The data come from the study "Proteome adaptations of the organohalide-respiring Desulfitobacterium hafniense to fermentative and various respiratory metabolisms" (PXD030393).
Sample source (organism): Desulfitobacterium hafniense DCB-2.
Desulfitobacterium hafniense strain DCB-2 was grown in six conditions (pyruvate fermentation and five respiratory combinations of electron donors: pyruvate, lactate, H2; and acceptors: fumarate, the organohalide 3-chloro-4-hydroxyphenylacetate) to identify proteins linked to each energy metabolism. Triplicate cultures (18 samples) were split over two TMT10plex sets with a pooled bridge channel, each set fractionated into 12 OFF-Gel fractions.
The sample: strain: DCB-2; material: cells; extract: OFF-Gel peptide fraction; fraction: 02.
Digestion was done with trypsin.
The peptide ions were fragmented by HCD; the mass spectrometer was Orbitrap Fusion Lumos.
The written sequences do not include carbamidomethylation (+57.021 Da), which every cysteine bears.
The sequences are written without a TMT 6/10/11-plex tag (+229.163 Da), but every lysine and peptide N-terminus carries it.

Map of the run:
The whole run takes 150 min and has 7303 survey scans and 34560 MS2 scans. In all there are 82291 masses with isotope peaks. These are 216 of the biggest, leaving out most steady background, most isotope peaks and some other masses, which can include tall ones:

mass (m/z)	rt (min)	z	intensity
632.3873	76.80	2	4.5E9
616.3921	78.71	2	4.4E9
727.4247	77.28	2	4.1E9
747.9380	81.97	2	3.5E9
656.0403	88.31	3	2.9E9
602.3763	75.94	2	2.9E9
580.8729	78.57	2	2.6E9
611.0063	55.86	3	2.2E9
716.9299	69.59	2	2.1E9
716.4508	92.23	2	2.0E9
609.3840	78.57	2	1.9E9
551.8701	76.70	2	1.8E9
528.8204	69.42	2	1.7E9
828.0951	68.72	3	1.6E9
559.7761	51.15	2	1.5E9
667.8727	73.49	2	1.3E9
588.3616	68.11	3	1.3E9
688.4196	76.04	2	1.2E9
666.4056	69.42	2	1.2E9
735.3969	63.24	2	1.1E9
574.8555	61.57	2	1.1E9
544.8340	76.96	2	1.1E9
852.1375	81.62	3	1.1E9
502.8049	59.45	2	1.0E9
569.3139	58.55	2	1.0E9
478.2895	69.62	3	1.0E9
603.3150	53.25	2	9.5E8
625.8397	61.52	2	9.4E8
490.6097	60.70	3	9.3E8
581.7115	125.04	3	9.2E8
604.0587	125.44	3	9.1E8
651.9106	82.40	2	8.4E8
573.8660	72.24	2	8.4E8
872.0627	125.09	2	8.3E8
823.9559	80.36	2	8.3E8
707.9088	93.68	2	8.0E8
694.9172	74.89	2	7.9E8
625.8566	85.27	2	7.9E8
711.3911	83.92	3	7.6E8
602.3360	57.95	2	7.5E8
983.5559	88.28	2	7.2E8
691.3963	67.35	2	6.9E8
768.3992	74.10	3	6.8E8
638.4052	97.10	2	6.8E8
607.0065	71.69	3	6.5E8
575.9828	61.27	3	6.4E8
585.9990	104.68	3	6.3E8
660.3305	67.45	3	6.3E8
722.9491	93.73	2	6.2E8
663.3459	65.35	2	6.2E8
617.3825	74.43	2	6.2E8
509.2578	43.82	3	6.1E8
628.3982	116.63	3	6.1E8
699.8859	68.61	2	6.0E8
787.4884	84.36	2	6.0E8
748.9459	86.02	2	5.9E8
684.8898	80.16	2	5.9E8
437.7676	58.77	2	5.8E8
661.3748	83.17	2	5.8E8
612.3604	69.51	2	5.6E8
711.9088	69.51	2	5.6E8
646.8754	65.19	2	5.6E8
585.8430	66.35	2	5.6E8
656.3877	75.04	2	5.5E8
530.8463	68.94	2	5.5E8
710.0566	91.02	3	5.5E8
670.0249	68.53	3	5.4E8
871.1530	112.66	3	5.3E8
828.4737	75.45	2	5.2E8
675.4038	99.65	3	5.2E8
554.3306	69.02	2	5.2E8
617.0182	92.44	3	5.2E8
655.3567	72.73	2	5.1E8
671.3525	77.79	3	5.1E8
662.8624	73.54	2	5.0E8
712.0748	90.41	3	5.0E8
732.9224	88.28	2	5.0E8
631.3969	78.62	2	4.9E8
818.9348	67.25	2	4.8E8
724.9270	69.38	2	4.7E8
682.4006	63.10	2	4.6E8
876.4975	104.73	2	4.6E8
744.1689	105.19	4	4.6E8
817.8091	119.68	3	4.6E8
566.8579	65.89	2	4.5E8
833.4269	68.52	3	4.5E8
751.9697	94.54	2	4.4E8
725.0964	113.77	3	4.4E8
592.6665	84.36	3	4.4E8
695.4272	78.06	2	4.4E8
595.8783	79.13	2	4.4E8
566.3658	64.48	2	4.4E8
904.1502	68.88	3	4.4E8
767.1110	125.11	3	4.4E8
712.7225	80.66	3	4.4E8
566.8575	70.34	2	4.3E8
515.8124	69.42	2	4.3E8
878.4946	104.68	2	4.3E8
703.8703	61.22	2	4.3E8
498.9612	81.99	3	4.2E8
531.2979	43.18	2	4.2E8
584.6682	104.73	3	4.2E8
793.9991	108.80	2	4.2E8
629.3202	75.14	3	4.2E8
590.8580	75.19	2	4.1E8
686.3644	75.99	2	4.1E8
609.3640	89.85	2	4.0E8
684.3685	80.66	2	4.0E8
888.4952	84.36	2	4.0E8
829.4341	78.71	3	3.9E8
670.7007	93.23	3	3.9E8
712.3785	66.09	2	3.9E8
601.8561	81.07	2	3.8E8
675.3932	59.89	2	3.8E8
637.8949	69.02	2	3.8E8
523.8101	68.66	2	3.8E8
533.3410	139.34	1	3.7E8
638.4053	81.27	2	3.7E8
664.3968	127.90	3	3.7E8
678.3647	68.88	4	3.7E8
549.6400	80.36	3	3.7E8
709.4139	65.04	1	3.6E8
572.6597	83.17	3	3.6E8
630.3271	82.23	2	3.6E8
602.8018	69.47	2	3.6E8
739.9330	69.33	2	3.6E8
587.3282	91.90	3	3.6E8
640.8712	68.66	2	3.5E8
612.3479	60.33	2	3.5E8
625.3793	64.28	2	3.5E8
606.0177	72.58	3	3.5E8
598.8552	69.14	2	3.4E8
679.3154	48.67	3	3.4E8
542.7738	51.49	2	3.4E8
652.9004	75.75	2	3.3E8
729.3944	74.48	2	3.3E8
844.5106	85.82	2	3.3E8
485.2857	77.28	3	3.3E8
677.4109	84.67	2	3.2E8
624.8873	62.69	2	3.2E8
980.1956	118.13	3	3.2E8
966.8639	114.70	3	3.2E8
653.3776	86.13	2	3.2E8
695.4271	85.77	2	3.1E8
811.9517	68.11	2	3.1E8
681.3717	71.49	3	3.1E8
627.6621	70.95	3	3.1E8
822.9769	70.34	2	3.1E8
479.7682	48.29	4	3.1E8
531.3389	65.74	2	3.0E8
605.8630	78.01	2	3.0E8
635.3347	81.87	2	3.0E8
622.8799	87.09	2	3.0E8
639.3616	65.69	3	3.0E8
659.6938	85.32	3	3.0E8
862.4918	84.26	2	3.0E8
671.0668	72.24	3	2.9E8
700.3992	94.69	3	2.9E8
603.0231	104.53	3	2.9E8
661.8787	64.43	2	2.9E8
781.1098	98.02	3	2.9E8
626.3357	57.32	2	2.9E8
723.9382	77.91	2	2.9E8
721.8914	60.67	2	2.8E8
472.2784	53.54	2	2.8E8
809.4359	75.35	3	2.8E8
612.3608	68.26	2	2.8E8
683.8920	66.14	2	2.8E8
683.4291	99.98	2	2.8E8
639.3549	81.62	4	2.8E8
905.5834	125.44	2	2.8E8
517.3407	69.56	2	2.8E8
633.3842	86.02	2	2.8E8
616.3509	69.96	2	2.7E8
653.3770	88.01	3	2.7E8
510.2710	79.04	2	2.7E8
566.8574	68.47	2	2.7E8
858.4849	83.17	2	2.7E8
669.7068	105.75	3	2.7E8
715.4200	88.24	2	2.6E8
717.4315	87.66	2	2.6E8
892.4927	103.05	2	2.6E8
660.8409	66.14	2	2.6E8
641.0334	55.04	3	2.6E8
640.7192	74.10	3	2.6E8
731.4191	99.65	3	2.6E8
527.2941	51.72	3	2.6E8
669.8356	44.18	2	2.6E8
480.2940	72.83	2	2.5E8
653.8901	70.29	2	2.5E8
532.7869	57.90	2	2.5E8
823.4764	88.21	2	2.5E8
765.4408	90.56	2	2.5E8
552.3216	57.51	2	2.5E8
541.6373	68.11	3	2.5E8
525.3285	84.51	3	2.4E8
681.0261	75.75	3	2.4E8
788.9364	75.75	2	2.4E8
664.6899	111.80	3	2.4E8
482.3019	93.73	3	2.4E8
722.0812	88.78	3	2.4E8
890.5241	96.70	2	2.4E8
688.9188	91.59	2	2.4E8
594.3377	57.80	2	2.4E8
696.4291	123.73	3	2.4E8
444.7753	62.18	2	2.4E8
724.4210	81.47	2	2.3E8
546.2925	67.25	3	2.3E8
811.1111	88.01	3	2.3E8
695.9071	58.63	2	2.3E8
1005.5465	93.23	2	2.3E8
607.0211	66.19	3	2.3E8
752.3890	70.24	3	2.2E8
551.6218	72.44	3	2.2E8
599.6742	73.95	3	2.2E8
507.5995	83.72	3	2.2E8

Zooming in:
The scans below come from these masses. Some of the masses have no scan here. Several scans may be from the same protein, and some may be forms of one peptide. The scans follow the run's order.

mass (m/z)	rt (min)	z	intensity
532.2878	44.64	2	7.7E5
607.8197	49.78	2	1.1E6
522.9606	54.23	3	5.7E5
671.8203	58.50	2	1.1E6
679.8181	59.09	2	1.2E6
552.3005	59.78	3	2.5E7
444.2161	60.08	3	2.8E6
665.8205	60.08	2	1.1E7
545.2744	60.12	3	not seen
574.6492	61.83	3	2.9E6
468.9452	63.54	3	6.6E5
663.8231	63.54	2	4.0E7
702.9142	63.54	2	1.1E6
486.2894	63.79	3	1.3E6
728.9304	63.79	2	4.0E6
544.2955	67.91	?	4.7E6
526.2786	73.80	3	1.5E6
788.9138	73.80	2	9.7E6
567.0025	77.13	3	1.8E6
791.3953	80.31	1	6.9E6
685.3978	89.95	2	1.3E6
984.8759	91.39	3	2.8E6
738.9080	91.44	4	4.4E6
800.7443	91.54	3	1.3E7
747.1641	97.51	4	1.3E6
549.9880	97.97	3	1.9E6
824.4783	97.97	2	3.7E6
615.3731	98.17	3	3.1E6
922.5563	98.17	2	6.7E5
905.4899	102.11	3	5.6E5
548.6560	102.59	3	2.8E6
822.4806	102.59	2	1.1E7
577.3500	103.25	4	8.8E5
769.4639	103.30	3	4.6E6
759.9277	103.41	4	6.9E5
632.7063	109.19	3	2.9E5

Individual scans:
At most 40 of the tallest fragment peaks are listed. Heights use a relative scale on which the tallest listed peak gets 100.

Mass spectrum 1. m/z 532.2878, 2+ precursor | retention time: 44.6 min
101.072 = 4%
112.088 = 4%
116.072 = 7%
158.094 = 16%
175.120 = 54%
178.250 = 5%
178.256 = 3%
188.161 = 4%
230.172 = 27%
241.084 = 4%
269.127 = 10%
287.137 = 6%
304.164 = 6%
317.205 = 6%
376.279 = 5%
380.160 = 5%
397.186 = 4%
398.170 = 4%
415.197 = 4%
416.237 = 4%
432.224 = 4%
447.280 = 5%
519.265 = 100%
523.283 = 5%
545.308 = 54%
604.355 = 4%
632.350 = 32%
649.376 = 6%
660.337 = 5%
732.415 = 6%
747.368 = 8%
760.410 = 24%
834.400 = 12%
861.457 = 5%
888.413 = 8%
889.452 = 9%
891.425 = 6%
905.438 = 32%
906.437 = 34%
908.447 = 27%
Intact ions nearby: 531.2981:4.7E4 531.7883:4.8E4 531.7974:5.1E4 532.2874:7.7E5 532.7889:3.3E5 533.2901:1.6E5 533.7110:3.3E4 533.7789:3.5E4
Plausible peptides:
* SSDLQER (very high)
From: Uncharacterized protein (Dhaf_2173, B8FSJ6)
Identified fragments: 101.072 is imm Q, 112.088 is imm R-NH3, 158.094 is y1-NH3, 175.120 is y1, 230.172 is intact tag, 287.137 is y2-NH3, 304.164 is y2, 317.205 is b1, 415.197 is y3-NH3, 432.224 is y3, 519.265 is b3, 523.283 is prec-H2O++, 545.308 is y4, 604.355 is a4, 632.350 is b4, 660.337 is y5, 732.415 is a5, 747.368 is y6, 760.410 is b5, 861.457 is a6, 889.452 is b6

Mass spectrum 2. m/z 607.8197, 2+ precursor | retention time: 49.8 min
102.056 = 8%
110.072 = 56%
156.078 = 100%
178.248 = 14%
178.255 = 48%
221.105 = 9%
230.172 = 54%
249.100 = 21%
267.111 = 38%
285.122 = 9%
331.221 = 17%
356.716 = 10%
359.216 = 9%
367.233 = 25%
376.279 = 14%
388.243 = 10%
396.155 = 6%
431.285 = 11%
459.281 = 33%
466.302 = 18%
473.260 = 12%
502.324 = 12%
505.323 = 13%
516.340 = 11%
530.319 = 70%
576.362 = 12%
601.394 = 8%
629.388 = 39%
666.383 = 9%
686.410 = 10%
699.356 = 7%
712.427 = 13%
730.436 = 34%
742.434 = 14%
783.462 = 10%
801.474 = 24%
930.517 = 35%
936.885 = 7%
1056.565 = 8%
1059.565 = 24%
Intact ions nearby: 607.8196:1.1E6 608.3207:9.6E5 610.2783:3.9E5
Plausible peptides: unidentified

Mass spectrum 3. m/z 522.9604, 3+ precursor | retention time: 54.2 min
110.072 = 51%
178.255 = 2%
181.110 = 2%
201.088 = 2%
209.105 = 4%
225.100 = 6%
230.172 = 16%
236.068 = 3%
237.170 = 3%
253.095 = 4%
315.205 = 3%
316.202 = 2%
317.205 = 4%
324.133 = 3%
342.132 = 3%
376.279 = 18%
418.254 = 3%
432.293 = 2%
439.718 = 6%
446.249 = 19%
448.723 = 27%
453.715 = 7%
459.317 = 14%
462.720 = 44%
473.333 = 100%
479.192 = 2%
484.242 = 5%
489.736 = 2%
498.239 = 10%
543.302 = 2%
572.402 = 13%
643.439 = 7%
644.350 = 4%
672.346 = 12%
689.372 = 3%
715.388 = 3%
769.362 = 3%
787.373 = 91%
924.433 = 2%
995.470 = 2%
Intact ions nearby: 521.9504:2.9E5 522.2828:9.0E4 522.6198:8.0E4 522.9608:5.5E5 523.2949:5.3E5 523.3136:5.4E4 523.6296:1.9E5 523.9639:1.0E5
Plausible peptides:
* SEPQ[+0.9840]DHAVPK (very high)
From: Lipopolysaccharide assembly protein A domain-containing protein (Dhaf_4434, B8FVN7)
Identified fragments: 110.072 is imm H, 181.110 is int. HA-CO, 209.105 is int. HA, 225.100 is int. DH-CO, 230.172 is intact tag, 237.170 is y2++, 253.095 is int. DH, 317.205 is b1, 324.133 is int. DHA, 342.132 is int. PQ[+0.9840]D, 376.279 is y1, 418.254 is a2, 446.249 is b2, 453.715 is b6-H2O++, 462.720 is b6++, 473.333 is y2, 479.192 is int. PQ[+0.9840]DH, 498.239 is b7++, 543.302 is b3, 572.402 is y3, 643.439 is y4, 644.350 is a4, 672.346 is b4, 769.362 is b5-H2O, 787.373 is b5, 924.433 is b6, 995.470 is b7

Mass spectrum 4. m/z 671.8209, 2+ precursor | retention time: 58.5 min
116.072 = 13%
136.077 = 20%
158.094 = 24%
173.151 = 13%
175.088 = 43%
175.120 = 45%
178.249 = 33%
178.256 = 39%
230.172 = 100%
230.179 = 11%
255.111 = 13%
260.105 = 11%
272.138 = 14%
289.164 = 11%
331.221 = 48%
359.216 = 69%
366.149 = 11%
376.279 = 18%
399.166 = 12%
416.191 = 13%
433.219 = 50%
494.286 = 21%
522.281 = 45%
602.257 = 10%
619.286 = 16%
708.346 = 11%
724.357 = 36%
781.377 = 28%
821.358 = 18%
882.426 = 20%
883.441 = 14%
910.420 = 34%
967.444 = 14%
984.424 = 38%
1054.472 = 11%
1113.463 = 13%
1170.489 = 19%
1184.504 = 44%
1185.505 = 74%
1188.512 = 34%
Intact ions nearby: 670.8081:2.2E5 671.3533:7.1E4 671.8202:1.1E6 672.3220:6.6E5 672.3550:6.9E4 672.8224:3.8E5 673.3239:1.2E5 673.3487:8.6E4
Plausible peptides:
* EYW[+15.9949]GEGSNR (high)
From: IMP dehydrogenase (Dhaf_3214, B8G1I1)
Identified fragments: 136.077 is imm Y, 158.094 is y1-NH3, 175.120 is y1, 230.172 is intact tag, 260.105 is int. W[+15.9949]G, 272.138 is y2-NH3, 289.164 is y2, 331.221 is a1, 359.216 is b1, 366.149 is int. YW[+15.9949], 416.191 is y4-NH3, 433.219 is y4, 494.286 is a2, 522.281 is b2, 602.257 is y6-NH3, 619.286 is y6, 724.357 is b3, 781.377 is b4, 821.358 is y7, 882.426 is a5, 910.420 is b5, 967.444 is b6, 984.424 is y8, 1054.472 is b7

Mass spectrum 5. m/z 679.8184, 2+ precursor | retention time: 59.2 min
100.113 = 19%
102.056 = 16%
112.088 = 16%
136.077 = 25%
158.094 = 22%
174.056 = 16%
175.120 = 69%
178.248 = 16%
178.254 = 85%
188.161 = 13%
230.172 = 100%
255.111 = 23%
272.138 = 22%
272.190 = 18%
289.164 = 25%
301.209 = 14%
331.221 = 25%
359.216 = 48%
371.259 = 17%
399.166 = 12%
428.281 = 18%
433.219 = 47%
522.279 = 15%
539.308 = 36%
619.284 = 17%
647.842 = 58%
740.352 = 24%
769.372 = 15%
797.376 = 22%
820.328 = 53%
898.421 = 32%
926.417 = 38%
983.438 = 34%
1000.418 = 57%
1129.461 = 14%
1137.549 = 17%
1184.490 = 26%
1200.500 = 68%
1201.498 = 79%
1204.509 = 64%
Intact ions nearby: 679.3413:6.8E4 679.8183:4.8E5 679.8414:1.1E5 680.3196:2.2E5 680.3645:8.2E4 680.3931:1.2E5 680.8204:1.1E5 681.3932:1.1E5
Relative to scan 4, the neutral mass is about 15.99 Da heavier. The peaks in common include that scan's b1, b2, y1, y2, y4 and y6. Moved by the same mass: scan 4's b3 to 740.352, b4 to 797.376, b5 to 926.417, b6 to 983.438, y8 to 1000.418.
Plausible peptides:
* EYW[+31.9898]GEGSNR (high)
From: IMP dehydrogenase (Dhaf_3214, B8G1I1)
Identified fragments: 102.056 is imm E, 112.088 is imm R-NH3, 136.077 is imm Y, 158.094 is y1-NH3, 175.120 is y1, 230.172 is intact tag, 272.138 is y2-NH3, 289.164 is y2, 331.221 is a1, 359.216 is b1, 433.219 is y4, 522.279 is b2, 619.284 is y6, 740.352 is b3, 769.372 is a4, 797.376 is b4, 820.328 is y7-NH3, 898.421 is a5, 926.417 is b5, 983.438 is b6, 1000.418 is y8

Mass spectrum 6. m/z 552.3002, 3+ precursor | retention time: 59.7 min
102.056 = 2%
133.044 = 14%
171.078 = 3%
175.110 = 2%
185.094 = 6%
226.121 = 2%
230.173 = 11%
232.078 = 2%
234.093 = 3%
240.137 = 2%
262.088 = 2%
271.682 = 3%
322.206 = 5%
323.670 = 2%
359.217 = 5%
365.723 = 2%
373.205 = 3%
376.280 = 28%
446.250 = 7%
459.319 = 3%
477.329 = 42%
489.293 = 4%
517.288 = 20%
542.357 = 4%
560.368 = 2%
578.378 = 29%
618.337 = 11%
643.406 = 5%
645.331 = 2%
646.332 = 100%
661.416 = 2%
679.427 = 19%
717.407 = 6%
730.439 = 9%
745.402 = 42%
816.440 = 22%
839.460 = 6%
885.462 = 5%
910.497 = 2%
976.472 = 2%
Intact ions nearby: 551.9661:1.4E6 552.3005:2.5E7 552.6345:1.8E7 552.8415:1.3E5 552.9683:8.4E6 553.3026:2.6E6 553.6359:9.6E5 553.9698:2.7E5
Plausible peptides:
* ESAEVACTTTK (very high)
From: Phosphate transport regulator (Dhaf_4359, B8FVG2)
Identified fragments: 102.056 is imm E, 133.044 is imm C(cam), 230.173 is intact tag, 232.078 is int. AC, 234.093 is int. CT-CO, 262.088 is int. CT, 359.217 is b1, 376.280 is y1, 446.250 is b2, 459.319 is y2-H2O, 477.329 is y2, 489.293 is a3, 517.288 is b3, 560.368 is y3-H2O, 578.378 is y3, 618.337 is a4, 646.332 is b4, 661.416 is y4-H2O, 679.427 is y4, 717.407 is a5, 745.402 is b5, 816.440 is b6, 839.460 is y5, 910.497 is y6, 976.472 is b7

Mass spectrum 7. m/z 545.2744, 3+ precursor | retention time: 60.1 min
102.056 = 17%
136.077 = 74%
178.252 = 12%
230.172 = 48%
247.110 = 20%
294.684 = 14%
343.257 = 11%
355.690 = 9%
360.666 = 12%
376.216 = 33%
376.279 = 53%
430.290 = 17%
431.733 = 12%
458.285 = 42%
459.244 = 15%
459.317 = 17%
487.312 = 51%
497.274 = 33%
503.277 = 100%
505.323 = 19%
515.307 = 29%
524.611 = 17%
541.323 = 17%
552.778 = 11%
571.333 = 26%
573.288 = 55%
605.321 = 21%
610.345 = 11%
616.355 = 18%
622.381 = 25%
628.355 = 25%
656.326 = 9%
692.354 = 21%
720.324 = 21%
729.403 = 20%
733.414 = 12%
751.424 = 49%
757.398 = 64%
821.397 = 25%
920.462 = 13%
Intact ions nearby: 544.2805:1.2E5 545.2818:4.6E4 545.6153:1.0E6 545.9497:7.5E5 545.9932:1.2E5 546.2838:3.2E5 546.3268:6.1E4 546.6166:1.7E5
Plausible peptides:
* DNNM[+15.9949]VEYM[+15.9949]K (very high)
From: IMP dehydrogenase (Dhaf_3214, B8G1I1)
Identified fragments: 102.056 is imm E, 136.077 is imm Y, 230.172 is intact tag, 376.279 is y1, 459.244 is b2, 573.288 is b3, 720.324 is b4, 751.424 is y4-CH4SO

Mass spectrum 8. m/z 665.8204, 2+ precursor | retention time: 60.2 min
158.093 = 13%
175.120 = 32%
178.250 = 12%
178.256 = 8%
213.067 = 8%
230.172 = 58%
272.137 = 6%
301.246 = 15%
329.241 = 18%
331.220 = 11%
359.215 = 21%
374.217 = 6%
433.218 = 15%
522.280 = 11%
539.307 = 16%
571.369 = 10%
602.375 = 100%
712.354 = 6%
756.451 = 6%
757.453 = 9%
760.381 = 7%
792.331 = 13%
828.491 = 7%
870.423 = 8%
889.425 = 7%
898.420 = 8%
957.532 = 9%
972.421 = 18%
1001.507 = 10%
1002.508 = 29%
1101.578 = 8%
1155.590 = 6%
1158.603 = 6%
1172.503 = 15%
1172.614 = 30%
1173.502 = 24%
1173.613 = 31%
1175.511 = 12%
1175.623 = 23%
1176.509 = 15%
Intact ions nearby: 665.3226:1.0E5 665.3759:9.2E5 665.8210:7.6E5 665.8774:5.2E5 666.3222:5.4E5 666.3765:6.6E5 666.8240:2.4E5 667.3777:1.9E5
Against scan 4, this peptide measures about 12.00 Da lighter. The peaks in common include scan 4's b1, b2, y1 and y4. Moved by the same mass: that scan's b3 to 712.354, b5 to 898.420, y8 to 972.421.
Plausible peptides:
* EYW[+3.9949]GEGSNR (high)
From: IMP dehydrogenase (Dhaf_3214, B8G1I1)
Identified fragments: 158.093 is y1-NH3, 175.120 is y1, 230.172 is intact tag, 272.137 is y2-NH3, 331.220 is a1, 359.215 is b1, 433.218 is y4, 522.280 is b2, 712.354 is b3, 792.331 is y7-NH3, 870.423 is a5, 898.420 is b5, 972.421 is y8

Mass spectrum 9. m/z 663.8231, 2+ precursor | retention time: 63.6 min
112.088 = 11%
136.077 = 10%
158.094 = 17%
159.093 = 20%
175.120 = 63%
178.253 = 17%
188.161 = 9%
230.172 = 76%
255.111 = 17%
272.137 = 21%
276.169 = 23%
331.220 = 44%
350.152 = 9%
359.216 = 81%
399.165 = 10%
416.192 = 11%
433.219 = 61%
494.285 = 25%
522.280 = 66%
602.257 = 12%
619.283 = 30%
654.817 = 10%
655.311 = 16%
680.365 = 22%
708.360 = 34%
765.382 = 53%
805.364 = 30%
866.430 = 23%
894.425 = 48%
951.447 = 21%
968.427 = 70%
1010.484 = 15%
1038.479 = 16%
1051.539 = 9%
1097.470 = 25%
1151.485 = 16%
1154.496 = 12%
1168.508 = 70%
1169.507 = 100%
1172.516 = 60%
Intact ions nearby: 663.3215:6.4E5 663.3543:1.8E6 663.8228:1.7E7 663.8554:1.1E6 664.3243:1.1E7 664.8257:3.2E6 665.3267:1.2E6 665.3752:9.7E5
Compared with scan 8, this peptide measures about 3.99 Da lighter. Shared peaks include that scan's b1, b2, y1 and y4. Moved by the same mass: that scan's b3 to 708.360, b5 to 894.425, y8 to 968.427.
Plausible peptides:
* EYWGEGSNR (very high)
From: IMP dehydrogenase (Dhaf_3214, B8G1I1)
Identified fragments: 112.088 is imm R-NH3, 136.077 is imm Y, 158.094 is y1-NH3, 159.093 is imm W, 175.120 is y1, 230.172 is intact tag, 272.137 is y2-NH3, 331.220 is a1, 350.152 is int. YW, 359.216 is b1, 416.192 is y4-NH3, 433.219 is y4, 494.285 is a2, 522.280 is b2, 602.257 is y6-NH3, 619.283 is y6, 654.817 is prec-H2O++, 655.311 is prec-NH3++, 680.365 is a3, 708.360 is b3, 765.382 is b4, 805.364 is y7, 866.430 is a5, 894.425 is b5, 951.447 is b6, 968.427 is y8, 1010.484 is a7, 1038.479 is b7

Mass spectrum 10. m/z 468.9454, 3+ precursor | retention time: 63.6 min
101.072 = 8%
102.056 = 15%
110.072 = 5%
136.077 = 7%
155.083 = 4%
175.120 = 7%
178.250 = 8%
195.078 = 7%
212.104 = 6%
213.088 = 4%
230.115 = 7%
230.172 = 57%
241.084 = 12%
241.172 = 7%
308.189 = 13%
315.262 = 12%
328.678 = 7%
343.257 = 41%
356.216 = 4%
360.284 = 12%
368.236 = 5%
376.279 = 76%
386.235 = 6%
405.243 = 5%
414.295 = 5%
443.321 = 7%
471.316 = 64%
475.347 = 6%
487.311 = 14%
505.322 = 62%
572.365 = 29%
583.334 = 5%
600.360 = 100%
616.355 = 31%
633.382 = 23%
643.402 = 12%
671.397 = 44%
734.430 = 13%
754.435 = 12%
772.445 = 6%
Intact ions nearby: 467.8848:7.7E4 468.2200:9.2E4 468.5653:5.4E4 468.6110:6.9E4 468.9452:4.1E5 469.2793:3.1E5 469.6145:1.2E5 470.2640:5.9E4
Plausible peptides:
* LQEATQEK (very high)
From: DNA polymerase III PolC-type (polC, B8FYI4)
Identified fragments: 101.072 is imm Q, 102.056 is imm E, 212.104 is int. TQ-H2O, 230.115 is int. TQ, 230.172 is intact tag, 308.189 is y3-H2O++, 315.262 is a1, 343.257 is b1, 376.279 is y1, 443.321 is a2, 471.316 is b2, 487.311 is y2-H2O, 505.322 is y2, 572.365 is a3, 583.334 is b3-NH3, 600.360 is b3, 616.355 is y3-NH3, 633.382 is y3, 643.402 is a4, 671.397 is b4, 734.430 is y4, 754.435 is b5-H2O, 772.445 is b5

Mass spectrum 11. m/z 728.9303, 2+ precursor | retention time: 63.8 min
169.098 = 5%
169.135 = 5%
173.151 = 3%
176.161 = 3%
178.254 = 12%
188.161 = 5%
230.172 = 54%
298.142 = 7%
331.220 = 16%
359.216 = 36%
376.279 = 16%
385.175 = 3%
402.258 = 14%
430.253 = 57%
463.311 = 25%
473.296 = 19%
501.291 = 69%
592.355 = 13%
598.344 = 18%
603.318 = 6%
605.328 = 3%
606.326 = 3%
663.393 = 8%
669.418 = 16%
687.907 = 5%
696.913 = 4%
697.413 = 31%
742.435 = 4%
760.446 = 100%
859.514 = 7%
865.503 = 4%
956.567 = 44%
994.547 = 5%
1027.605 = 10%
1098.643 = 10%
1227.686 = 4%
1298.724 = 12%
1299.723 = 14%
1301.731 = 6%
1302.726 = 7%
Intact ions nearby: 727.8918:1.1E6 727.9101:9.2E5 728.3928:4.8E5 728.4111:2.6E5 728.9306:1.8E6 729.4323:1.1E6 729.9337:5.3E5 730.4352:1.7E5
Plausible peptides:
* EAAPVPAESK (very high)
From: DNA polymerase III PolC-type (polC, B8FYI4)
Identified fragments: 169.098 is int. AP, 230.172 is intact tag, 298.142 is int. PAE, 331.220 is a1, 359.216 is b1, 376.279 is y1, 385.175 is int. PAES, 402.258 is a2, 430.253 is b2, 463.311 is y2, 473.296 is a3, 501.291 is b3, 592.355 is y3, 598.344 is b4, 663.393 is y4, 669.418 is a5, 697.413 is b5, 742.435 is y5-H2O, 760.446 is y5, 859.514 is y6, 865.503 is b7, 956.567 is y7, 994.547 is b8, 1027.605 is y8, 1098.643 is y9

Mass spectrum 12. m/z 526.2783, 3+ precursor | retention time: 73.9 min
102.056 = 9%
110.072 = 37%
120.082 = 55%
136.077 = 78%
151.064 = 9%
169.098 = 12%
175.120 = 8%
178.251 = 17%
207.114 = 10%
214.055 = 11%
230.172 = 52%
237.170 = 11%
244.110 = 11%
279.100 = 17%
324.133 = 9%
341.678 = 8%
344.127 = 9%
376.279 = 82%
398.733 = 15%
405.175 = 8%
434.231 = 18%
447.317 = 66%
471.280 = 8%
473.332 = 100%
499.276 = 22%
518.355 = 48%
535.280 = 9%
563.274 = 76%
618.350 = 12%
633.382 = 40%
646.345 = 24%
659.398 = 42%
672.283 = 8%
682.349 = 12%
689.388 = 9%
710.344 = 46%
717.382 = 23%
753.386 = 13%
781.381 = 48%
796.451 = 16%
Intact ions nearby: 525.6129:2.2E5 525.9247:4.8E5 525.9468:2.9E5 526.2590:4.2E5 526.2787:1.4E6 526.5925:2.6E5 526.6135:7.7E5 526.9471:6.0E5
Plausible peptides:
* GM[+15.9949]EFAYDAAK (very high)
From: Molybdopterin converting factor, subunit 2 (Dhaf_0984, B8FYF7)
Identified fragments: 102.056 is imm E, 120.082 is imm F, 136.077 is imm Y, 230.172 is intact tag, 279.100 is int. YD, 376.279 is y1, 434.231 is b2, 447.317 is y2, 499.276 is b3-CH4SO, 518.355 is y3, 535.280 is a3, 563.274 is b3, 633.382 is y4, 646.345 is b4-CH4SO, 682.349 is a4, 710.344 is b4, 717.382 is b5-CH4SO, 753.386 is a5, 781.381 is b5, 796.451 is y5

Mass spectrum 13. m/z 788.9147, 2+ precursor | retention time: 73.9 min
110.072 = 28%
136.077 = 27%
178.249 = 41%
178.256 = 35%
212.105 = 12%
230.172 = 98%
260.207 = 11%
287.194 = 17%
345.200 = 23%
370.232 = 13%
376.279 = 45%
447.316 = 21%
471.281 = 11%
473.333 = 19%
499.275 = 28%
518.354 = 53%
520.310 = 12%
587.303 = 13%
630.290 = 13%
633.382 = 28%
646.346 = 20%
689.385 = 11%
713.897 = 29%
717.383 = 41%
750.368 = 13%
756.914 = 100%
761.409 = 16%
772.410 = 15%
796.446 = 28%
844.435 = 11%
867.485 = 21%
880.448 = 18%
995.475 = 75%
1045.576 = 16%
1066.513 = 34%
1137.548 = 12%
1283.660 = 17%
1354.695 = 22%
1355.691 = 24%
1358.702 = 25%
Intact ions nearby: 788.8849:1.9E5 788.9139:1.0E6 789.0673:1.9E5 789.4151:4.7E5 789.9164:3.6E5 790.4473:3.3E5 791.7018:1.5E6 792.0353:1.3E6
Same neutral mass as scan 12, in a different charge state and at about the same time. The peaks in common include scan 12's y1, y2, y3, y4 and y5.
Plausible peptides:
* GM[+15.9949]EFAYDAAK (very high)
From: Molybdopterin converting factor, subunit 2 (Dhaf_0984, B8FYF7)
Identified fragments: 136.077 is imm Y, 230.172 is intact tag, 287.194 is b1, 370.232 is b2-CH4SO, 376.279 is y1, 447.316 is y2, 499.275 is b3-CH4SO, 518.354 is y3, 633.382 is y4, 646.346 is b4-CH4SO, 717.383 is b5-CH4SO, 756.914 is prec-CH4SO++, 796.446 is y5, 867.485 is y6, 880.448 is b6-CH4SO, 995.475 is b7-CH4SO, 1066.513 is b8-CH4SO, 1137.548 is b9-CH4SO

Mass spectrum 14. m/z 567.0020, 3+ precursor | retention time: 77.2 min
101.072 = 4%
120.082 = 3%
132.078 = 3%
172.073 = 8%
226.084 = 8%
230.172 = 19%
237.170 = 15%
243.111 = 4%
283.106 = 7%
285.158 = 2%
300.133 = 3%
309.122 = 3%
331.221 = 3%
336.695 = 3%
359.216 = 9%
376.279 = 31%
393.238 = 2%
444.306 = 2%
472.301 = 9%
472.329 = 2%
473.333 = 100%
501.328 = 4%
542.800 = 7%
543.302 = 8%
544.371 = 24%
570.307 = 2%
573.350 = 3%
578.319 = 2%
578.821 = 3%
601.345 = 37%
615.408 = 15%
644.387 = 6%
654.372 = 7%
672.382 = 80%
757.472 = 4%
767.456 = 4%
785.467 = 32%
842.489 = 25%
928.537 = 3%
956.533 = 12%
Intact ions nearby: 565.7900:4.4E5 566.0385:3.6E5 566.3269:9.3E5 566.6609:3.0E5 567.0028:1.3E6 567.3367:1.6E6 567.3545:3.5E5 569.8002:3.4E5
Plausible peptides:
* EIEALGNQAAPK (very high)
From: DNA polymerase III PolC-type (polC, B8FYI4)
Identified fragments: 101.072 is imm Q, 172.073 is int. GN, 230.172 is intact tag, 237.170 is y2++, 243.111 is int. NQ, 285.158 is int. LGN, 300.133 is int. GNQ, 331.221 is a1, 359.216 is b1, 376.279 is y1, 444.306 is a2, 472.301 is b2, 473.333 is y2, 544.371 is y3, 573.350 is a3, 601.345 is b3, 615.408 is y4, 644.387 is a4, 654.372 is b4-H2O, 672.382 is b4, 757.472 is a5, 767.456 is b5-H2O, 785.467 is b5, 842.489 is b6, 928.537 is a7, 956.533 is b7

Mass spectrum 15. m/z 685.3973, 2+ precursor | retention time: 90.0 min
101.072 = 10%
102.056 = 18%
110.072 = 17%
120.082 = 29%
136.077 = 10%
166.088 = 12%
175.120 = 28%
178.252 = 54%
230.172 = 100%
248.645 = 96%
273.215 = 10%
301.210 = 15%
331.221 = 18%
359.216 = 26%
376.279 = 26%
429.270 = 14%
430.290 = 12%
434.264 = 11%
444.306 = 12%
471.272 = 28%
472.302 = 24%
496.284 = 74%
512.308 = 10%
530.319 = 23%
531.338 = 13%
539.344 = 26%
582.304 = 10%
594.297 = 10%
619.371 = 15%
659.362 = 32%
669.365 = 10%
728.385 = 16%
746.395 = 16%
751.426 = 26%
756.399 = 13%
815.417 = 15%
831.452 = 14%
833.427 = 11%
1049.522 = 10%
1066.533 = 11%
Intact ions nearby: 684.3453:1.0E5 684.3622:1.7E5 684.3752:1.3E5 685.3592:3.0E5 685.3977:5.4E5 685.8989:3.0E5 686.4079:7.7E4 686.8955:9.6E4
Plausible peptides:
* ELFPDYK (high)
From: DNA polymerase III PolC-type (polC, B8FYI4)
Identified fragments: 102.056 is imm E, 120.082 is imm F, 136.077 is imm Y, 230.172 is intact tag, 331.221 is a1, 359.216 is b1, 376.279 is y1, 444.306 is a2, 472.302 is b2, 539.344 is y2, 619.371 is b3, 751.426 is y4, 831.452 is b5

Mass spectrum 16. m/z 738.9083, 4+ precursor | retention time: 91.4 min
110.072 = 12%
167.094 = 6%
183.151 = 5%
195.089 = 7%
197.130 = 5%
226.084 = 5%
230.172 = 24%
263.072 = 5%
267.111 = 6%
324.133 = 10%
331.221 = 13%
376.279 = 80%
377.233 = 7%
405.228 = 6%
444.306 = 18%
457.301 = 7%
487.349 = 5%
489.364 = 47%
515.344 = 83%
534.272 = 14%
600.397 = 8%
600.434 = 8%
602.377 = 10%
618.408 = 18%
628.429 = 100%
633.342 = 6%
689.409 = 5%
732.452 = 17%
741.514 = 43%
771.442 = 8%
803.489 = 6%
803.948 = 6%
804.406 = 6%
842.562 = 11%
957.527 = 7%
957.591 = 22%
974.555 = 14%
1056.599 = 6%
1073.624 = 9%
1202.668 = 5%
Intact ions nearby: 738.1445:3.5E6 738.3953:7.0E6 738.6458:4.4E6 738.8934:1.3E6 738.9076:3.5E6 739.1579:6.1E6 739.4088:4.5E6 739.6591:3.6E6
Plausible peptides:
* TIAIITDM[+15.9949]NQPLGHEVGNANEIK (very high)
From: Pyrimidine-nucleoside phosphorylase (Dhaf_3447, B8FPN3)
Identified fragments: 110.072 is imm H, 167.094 is int. GH-CO, 195.089 is int. GH, 230.172 is intact tag, 263.072 is int. DM[+15.9949], 267.111 is int. HE, 324.133 is int. GHE, 331.221 is b1, 376.279 is y1, 405.228 is int. PLGH, 444.306 is b2, 487.349 is a3, 489.364 is y2, 515.344 is b3, 534.272 is int. PLGHE, 600.397 is y3-H2O, 600.434 is a4, 618.408 is y3, 628.429 is b4, 633.342 is int. PLGHEV, 732.452 is y4, 741.514 is b5, 803.489 is y5, 803.948 is y13++, 842.562 is b6, 957.527 is y7-NH3, 957.591 is b7, 974.555 is y7, 1056.599 is y8-NH3, 1073.624 is y8, 1202.668 is y9

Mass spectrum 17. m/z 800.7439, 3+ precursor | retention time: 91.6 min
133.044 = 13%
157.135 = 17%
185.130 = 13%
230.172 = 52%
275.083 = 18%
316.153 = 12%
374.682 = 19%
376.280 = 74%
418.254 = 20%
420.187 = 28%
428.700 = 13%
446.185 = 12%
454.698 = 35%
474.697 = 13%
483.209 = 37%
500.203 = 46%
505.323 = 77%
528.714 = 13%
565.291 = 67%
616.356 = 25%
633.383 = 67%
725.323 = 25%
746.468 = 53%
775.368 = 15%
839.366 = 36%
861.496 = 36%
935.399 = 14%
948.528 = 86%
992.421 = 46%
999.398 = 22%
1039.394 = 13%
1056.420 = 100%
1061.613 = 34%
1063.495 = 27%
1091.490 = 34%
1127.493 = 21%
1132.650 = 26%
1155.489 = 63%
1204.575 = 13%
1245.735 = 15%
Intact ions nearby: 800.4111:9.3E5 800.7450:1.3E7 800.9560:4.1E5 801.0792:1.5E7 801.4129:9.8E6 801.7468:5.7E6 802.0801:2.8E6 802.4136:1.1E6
Plausible peptides:
* STM[+15.9949]CNCGVLAISDLQEK (very high)
From: IMP dehydrogenase (Dhaf_3214, B8G1I1)
Identified fragments: 133.044 is imm C(cam), 157.135 is int. LA-CO, 185.130 is int. LA, 230.172 is intact tag, 275.083 is int. CN, 316.153 is int. ISD, 376.280 is y1, 418.254 is b2, 505.323 is y2, 565.291 is b3, 616.356 is y3-NH3, 633.383 is y3, 725.323 is b4, 746.468 is y4, 775.368 is b5-CH4SO, 839.366 is b5, 861.496 is y5, 935.399 is b6-CH4SO, 948.528 is y6, 992.421 is b7-CH4SO, 999.398 is b6, 1039.394 is b7-NH3, 1056.420 is b7, 1061.613 is y7, 1091.490 is b8-CH4SO, 1127.493 is a8, 1132.650 is y8, 1155.489 is b8, 1204.575 is b9-CH4SO, 1245.735 is y9

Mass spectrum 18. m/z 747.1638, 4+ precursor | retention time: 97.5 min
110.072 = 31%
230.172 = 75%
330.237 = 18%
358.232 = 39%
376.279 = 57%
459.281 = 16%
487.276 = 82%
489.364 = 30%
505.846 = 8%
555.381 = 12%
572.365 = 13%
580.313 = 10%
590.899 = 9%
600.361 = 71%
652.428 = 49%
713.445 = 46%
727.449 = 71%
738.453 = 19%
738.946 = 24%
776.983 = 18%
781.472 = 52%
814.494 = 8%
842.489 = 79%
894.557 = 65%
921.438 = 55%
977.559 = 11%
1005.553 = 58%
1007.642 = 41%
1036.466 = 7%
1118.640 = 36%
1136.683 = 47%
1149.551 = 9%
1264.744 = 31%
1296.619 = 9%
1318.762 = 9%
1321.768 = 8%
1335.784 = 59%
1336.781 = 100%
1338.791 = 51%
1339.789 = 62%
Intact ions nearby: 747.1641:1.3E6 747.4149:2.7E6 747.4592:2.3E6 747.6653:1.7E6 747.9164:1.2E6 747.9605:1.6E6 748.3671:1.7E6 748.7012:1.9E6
Plausible peptides:
* LNKPVVATGDVHFLDPEDEIYR (high)
From: DNA polymerase III PolC-type (polC, B8FYI4)
Identified fragments: 110.072 is imm H, 230.172 is intact tag, 505.846 is b5++, 555.381 is b6++, 580.313 is y4, 590.899 is b7++, 727.449 is b10++, 776.983 is b11++, 921.438 is y7, 1036.466 is y8, 1149.551 is y9, 1296.619 is y10
Probably mixed in: QEIIEYLK [z=2] - 376.279 is y1, 487.276 is b2, 489.364 is y2, 600.361 is b3, 652.428 is y3, 713.445 is b4, 781.472 is y4, 842.489 is b5, 894.557 is y5, 1005.553 is b6, 1007.642 is y6, 1118.640 is b7, 1136.683 is y7

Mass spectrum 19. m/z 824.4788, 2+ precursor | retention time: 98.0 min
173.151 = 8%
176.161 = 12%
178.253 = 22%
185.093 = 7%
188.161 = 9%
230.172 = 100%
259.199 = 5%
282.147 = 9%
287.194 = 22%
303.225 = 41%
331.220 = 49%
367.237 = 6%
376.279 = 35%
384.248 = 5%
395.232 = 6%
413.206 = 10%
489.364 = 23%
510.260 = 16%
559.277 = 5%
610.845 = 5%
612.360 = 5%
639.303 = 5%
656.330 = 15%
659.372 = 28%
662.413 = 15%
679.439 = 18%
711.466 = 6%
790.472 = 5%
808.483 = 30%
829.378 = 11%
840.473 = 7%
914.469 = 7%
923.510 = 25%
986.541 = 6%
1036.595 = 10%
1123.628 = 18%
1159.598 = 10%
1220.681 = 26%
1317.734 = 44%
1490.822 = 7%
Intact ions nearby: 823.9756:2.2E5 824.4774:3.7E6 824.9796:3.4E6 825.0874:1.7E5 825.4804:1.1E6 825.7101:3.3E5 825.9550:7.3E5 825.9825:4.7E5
Plausible peptides:
* TPPSIDEW[+3.9949]LK (high)
From: Molybdopterin converting factor, subunit 2 (Dhaf_0984, B8FYF7)
Identified fragments: 185.093 is int. PS, 230.172 is intact tag, 282.147 is int. PPS, 303.225 is a1, 331.220 is b1, 376.279 is y1, 395.232 is int. PPSI, 413.206 is int. PSID, 489.364 is y2, 510.260 is int. PPSID, 610.845 is y8++, 612.360 is b4, 639.303 is int. PPSIDE, 659.372 is y9++, 662.413 is y3-NH3, 679.439 is y3, 790.472 is y4-H2O, 808.483 is y4, 840.473 is b6, 923.510 is y5, 1036.595 is y6, 1123.628 is y7, 1159.598 is b8, 1220.681 is y8, 1317.734 is y9

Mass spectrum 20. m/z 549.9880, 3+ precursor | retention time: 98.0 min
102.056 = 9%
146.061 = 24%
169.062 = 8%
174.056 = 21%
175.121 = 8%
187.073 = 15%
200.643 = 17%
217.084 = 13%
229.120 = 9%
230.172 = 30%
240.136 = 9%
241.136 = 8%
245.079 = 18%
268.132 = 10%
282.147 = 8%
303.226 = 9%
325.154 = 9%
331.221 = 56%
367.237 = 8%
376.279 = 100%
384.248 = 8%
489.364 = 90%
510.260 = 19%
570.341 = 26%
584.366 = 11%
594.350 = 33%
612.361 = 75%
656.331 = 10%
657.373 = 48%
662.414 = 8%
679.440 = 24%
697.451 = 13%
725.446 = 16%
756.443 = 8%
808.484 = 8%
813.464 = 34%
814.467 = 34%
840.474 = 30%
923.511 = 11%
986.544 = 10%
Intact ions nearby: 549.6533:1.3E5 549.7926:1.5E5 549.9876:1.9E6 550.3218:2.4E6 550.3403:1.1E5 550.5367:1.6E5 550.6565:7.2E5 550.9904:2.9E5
Same neutral mass as scan 19, in a different charge state and at about the same time. The peaks in common include scan 19's b1, b4, b6, y1, y2, y3, y4 and y5.
Plausible peptides:
* TPPSIDEW[+3.9949]LK (high)
From: Molybdopterin converting factor, subunit 2 (Dhaf_0984, B8FYF7)
Identified fragments: 102.056 is imm E, 217.084 is int. DE-CO, 229.120 is int. ID, 230.172 is intact tag, 245.079 is int. DE, 282.147 is int. PPS, 303.226 is a1, 331.221 is b1, 376.279 is y1, 489.364 is y2, 510.260 is int. PPSID, 584.366 is a4, 594.350 is b4-H2O, 612.361 is b4, 662.414 is y3-NH3, 679.440 is y3, 697.451 is a5, 725.446 is b5, 808.484 is y4, 840.474 is b6, 923.511 is y5

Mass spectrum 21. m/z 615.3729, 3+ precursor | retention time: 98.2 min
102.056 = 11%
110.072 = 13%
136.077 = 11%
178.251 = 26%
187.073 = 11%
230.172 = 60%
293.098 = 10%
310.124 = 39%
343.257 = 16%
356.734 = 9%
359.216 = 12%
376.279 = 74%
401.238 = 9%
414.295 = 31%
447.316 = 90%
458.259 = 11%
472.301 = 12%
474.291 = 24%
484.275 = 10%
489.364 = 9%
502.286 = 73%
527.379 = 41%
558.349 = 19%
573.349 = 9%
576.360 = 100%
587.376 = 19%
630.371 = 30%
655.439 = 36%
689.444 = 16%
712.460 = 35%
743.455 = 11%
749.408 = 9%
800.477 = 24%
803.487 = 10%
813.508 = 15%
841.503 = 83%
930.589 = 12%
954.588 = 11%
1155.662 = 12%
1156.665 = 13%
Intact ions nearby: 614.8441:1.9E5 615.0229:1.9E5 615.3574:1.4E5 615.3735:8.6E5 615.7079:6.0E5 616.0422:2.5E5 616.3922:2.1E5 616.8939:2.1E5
Plausible peptides:
* IALQGELSNIEAK (very high)
From: DNA polymerase III PolC-type (polC, B8FYI4)
Identified fragments: 102.056 is imm E, 187.073 is int. GE, 230.172 is intact tag, 343.257 is b1, 376.279 is y1, 414.295 is b2, 447.316 is y2, 527.379 is b3, 558.349 is y3-H2O, 576.360 is y3, 655.439 is b4, 689.444 is y4, 712.460 is b5, 803.487 is y5, 813.508 is a6, 841.503 is b6, 954.588 is b7, 1155.662 is b9, 1156.665 is b9 13C

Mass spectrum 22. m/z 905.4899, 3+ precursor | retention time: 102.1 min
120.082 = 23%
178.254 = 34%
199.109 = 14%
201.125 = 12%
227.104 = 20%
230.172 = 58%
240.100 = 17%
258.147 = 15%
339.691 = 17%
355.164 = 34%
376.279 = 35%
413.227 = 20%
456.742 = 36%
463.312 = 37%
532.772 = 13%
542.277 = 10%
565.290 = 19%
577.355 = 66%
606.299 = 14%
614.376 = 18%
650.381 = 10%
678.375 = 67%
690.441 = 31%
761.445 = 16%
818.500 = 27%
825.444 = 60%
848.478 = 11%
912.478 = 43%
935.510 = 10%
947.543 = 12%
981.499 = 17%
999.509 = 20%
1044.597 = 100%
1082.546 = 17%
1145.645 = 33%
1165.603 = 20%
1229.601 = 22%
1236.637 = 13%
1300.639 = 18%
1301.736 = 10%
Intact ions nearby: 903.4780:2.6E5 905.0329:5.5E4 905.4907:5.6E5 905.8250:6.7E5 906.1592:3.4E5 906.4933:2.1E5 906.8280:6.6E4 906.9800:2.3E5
Plausible peptides:
* TM[+15.9949]SLFSSTEALGVTPEQINSK (very high)
From: DNA polymerase III PolC-type (polC, B8FYI4)
Identified fragments: 120.082 is imm F, 199.109 is int. TP, 201.125 is int. SL, 227.104 is int. PE, 230.172 is intact tag, 258.147 is int. GVT, 355.164 is int. PEQ, 376.279 is y1, 463.312 is y2, 565.290 is b3, 577.355 is y3, 614.376 is b4-CH4SO, 650.381 is a4, 678.375 is b4, 690.441 is y4, 761.445 is b5-CH4SO, 818.500 is y5, 825.444 is b5, 848.478 is b6-CH4SO, 912.478 is b6, 935.510 is b7-CH4SO, 947.543 is y6, 981.499 is b7-H2O, 999.509 is b7, 1044.597 is y7, 1082.546 is b8-H2O, 1145.645 is y8, 1165.603 is b9-CH4SO, 1229.601 is b9, 1236.637 is b10-CH4SO, 1300.639 is b10, 1301.736 is y10

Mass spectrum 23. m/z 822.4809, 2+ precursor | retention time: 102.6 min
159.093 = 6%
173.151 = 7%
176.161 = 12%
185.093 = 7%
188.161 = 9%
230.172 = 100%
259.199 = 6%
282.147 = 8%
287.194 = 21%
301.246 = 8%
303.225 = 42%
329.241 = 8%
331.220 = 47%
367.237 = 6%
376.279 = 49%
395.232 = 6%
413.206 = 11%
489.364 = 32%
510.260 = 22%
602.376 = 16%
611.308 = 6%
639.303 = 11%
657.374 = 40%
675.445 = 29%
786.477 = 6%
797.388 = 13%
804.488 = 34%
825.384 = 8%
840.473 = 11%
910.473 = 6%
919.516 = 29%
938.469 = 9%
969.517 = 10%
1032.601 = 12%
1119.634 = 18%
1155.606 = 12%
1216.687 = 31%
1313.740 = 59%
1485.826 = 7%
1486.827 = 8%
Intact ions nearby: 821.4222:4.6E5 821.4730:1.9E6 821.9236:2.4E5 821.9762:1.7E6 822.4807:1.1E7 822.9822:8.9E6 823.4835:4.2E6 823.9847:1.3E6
Relative to scan 20, this peptide measures about 3.99 Da lighter. The peaks in common include that scan's b1, b6, y1 and y2. Shifted by that mass: that scan's y3 to 675.445, y4 to 804.488, y5 to 919.516.
Plausible peptides:
* TPPSIDEWLK (very high)
From: Molybdopterin converting factor, subunit 2 (Dhaf_0984, B8FYF7)
Identified fragments: 159.093 is imm W, 185.093 is int. PS, 230.172 is intact tag, 282.147 is int. PPS, 303.225 is a1, 331.220 is b1, 376.279 is y1, 395.232 is int. PPSI, 413.206 is int. PSID, 489.364 is y2, 510.260 is int. PPSID, 639.303 is int. PPSIDE, 657.374 is y9++, 675.445 is y3, 786.477 is y4-H2O, 804.488 is y4, 840.473 is b6, 919.516 is y5, 969.517 is b7, 1032.601 is y6, 1119.634 is y7, 1155.606 is b8, 1216.687 is y8, 1313.740 is y9

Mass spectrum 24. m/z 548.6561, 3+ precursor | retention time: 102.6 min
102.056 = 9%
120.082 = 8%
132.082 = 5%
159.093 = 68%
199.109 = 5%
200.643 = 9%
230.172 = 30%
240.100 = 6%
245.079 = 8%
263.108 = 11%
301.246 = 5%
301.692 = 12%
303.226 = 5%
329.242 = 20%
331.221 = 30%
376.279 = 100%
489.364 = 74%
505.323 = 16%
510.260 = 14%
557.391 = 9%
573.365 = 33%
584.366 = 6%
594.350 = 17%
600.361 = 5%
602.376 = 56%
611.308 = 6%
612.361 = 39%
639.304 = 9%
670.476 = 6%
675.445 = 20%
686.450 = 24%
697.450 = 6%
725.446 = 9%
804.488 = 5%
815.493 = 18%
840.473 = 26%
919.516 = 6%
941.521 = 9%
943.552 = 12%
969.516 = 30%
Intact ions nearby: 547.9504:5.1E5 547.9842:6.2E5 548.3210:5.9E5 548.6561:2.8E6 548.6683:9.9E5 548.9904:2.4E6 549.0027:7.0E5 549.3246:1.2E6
Same neutral mass as scan 23, at another charge and at about the same time. Recurring here: that scan's b1, b6, b7, y1, y2, y3, y4 and y5.
Plausible peptides:
* TPPSIDEWLK (very high)
From: Molybdopterin converting factor, subunit 2 (Dhaf_0984, B8FYF7)
Identified fragments: 102.056 is imm E, 159.093 is imm W, 230.172 is intact tag, 245.079 is int. DE, 303.226 is a1, 331.221 is b1, 376.279 is y1, 489.364 is y2, 510.260 is int. PPSID, 584.366 is a4, 594.350 is b4-H2O, 612.361 is b4, 639.304 is int. PPSIDE, 675.445 is y3, 697.450 is a5, 725.446 is b5, 804.488 is y4, 840.473 is b6, 919.516 is y5, 941.521 is a7, 969.516 is b7
Probably mixed in: VPFLEQVPEK [z=3] - 505.323 is y2, 573.365 is b3, 602.376 is y3, 686.450 is b4, 815.493 is b5, 943.552 is b6

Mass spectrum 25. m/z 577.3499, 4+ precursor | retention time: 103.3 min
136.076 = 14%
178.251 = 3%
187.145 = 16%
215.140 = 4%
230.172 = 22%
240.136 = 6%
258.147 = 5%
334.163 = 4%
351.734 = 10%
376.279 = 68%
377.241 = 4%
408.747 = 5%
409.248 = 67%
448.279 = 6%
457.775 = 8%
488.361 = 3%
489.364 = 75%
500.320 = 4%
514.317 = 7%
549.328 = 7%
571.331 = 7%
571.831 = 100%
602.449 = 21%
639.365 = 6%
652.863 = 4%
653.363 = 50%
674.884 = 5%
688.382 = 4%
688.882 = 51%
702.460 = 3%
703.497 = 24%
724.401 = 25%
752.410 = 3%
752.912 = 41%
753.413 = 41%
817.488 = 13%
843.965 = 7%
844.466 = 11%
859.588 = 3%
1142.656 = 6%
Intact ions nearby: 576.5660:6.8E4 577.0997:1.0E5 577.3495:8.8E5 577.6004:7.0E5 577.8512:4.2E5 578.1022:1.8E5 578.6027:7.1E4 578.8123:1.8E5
Plausible peptides:
* KDDPIDYAAGVTLLK (very high)
From: Pyrimidine-nucleoside phosphorylase (Dhaf_3447, B8FPN3)
Identified fragments: 136.076 is imm Y, 187.145 is int. TL-CO, 215.140 is int. TL, 230.172 is intact tag, 240.136 is int. GVT-H2O, 258.147 is int. GVT, 351.734 is b2++, 376.279 is y1, 409.248 is b3++, 457.775 is b4++, 489.364 is y2, 514.317 is b5++, 571.831 is b6++, 602.449 is y3, 653.363 is b7++, 688.882 is b8++, 702.460 is b2, 703.497 is y4, 724.401 is b9++, 752.912 is b10++, 753.413 is b10++ 13C, 817.488 is b3, 843.965 is b12-H2O++, 844.466 is b12-H2O++ 13C, 859.588 is y6, 1142.656 is b6

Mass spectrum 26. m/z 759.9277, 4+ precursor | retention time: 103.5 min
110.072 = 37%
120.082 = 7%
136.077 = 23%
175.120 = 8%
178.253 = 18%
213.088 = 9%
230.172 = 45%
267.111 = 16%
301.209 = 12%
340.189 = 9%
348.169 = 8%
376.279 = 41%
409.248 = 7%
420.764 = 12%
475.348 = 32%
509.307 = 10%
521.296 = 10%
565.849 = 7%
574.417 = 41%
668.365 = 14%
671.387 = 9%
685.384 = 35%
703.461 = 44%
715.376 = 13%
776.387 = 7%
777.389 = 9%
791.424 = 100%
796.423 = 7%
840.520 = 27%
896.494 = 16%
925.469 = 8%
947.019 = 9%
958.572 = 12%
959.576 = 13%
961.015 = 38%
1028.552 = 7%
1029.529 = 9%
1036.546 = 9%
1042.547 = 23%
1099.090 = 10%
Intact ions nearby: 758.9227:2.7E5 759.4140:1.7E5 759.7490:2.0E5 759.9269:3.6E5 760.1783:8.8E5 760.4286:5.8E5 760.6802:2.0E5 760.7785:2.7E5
Plausible peptides:
* AYGFQESKPDPIEYIHEVVK (very high)
From: Pyrimidine-nucleoside phosphorylase (Dhaf_3447, B8FPN3)
Identified fragments: 110.072 is imm H, 120.082 is imm F, 136.077 is imm Y, 213.088 is int. PD, 230.172 is intact tag, 267.111 is int. HE, 301.209 is b1, 340.189 is int. PIE, 376.279 is y1, 420.764 is y5++, 475.348 is y2, 521.296 is b3, 574.417 is y3, 668.365 is b4, 671.387 is y9-NH3++, 685.384 is b8++, 703.461 is y4, 791.424 is b10++, 796.423 is b5, 840.520 is y5, 896.494 is b12++, 925.469 is b6, 961.015 is b13++, 1042.547 is b14++, 1099.090 is b15++

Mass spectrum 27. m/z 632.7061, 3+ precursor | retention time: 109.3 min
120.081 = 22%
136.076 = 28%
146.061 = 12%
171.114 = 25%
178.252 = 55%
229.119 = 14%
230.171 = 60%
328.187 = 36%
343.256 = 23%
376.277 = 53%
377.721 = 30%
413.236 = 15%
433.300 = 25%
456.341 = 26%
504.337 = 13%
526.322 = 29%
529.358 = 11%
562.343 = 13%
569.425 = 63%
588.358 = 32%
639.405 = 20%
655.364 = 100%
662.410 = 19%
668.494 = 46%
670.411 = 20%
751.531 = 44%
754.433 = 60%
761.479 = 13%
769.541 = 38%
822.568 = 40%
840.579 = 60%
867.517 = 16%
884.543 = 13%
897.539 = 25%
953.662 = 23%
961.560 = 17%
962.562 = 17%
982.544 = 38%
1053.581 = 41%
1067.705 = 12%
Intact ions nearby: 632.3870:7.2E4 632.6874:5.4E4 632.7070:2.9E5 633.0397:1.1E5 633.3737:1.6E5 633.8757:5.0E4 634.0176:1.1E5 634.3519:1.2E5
Plausible peptides:
* VIYGVEAYLAPDK (high)
From: DNA polymerase III PolC-type (polC, B8FYI4)
Identified fragments: 136.076 is imm Y, 230.171 is intact tag, 376.277 is y1, 588.358 is y3, 662.410 is b4, 761.479 is b5, 961.560 is b7, 962.562 is b7 13C

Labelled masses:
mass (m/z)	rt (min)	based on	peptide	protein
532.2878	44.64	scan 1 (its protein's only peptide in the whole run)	SSDLQER	Uncharacterized protein (B8FSJ6) (rests on one peptide)
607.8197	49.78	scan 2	no label	-
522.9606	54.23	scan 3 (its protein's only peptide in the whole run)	SEPQ[+0.9840]DHAVPK	Lipopolysaccharide assembly protein A domain-containing protein (B8FVN7) (rests on one peptide)
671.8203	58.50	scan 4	EYW[+15.9949]GEGSNR	IMP dehydrogenase (B8G1I1)
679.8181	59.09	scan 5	EYW[+31.9898]GEGSNR	IMP dehydrogenase (B8G1I1)
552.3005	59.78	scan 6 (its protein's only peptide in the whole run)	ESAEVACTTTK	Phosphate transport regulator (B8FVG2) (rests on one peptide)
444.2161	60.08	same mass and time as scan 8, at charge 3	EYW[+3.9949]GEGSNR	IMP dehydrogenase (B8G1I1)
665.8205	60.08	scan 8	EYW[+3.9949]GEGSNR	IMP dehydrogenase (B8G1I1)
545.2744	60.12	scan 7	DNNM[+15.9949]VEYM[+15.9949]K	IMP dehydrogenase (B8G1I1)
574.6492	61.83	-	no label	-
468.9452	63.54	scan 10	LQEATQEK	polC
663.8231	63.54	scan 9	EYWGEGSNR	IMP dehydrogenase (B8G1I1)
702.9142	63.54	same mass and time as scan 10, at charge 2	LQEATQEK	polC
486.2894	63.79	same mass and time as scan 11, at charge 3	EAAPVPAESK	polC
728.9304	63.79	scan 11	EAAPVPAESK	polC
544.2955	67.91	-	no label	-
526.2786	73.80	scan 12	GM[+15.9949]EFAYDAAK	Molybdopterin converting factor, subunit 2 (B8FYF7)
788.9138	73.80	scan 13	GM[+15.9949]EFAYDAAK	Molybdopterin converting factor, subunit 2 (B8FYF7)
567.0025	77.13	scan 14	EIEALGNQAAPK	polC
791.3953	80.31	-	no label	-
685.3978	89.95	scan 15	ELFPDYK	polC
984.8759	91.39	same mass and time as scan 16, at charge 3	TIAIITDM[+15.9949]NQPLGHEVGNANEIK	Pyrimidine-nucleoside phosphorylase (B8FPN3)
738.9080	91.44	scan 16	TIAIITDM[+15.9949]NQPLGHEVGNANEIK	Pyrimidine-nucleoside phosphorylase (B8FPN3)
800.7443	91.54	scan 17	STM[+15.9949]CNCGVLAISDLQEK	IMP dehydrogenase (B8G1I1)
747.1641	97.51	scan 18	LNKPVVATGDVHFLDPEDEIYR	polC
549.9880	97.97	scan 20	TPPSIDEW[+3.9949]LK	Molybdopterin converting factor, subunit 2 (B8FYF7)
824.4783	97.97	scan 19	TPPSIDEW[+3.9949]LK	Molybdopterin converting factor, subunit 2 (B8FYF7)
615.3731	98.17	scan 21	IALQGELSNIEAK	polC
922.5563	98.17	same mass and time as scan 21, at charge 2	IALQGELSNIEAK	polC
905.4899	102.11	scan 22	TM[+15.9949]SLFSSTEALGVTPEQINSK	polC
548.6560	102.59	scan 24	TPPSIDEWLK	Molybdopterin converting factor, subunit 2 (B8FYF7)
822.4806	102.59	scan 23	TPPSIDEWLK	Molybdopterin converting factor, subunit 2 (B8FYF7)
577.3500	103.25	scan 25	KDDPIDYAAGVTLLK	Pyrimidine-nucleoside phosphorylase (B8FPN3)
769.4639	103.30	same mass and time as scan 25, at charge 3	KDDPIDYAAGVTLLK	Pyrimidine-nucleoside phosphorylase (B8FPN3)
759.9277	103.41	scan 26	AYGFQESKPDPIEYIHEVVK	Pyrimidine-nucleoside phosphorylase (B8FPN3)
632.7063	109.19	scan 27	VIYGVEAYLAPDK	polC

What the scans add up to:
- Scans 4, 5, 7, 8, 9 and 17: 3 peptides of IMP dehydrogenase (Dhaf_3214, B8G1I1). These scans cover residues 404-412, 456-472 and 495-503 of its 503 residues.
- Scans 10, 11, 14, 15, 18, 21, 22 and 27: 8 peptides of DNA polymerase III PolC-type (polC, B8FYI4). These scans cover residues 163-170, 194-203, 239-251, 396-408, 541-547, 733-754, 1124-1144 and 1326-1337 of its 1447 residues.
- Scans 12, 13, 19, 20, 23 and 24: 2 peptides of Molybdopterin converting factor, subunit 2 (Dhaf_0984, B8FYF7). These scans cover residues 9-18 and 59-68 of its 135 residues.
- Scans 16, 25 and 26: 3 peptides of Pyrimidine-nucleoside phosphorylase (Dhaf_3447, B8FPN3). These scans cover residues 232-254, 368-382 and 411-430 of its 430 residues.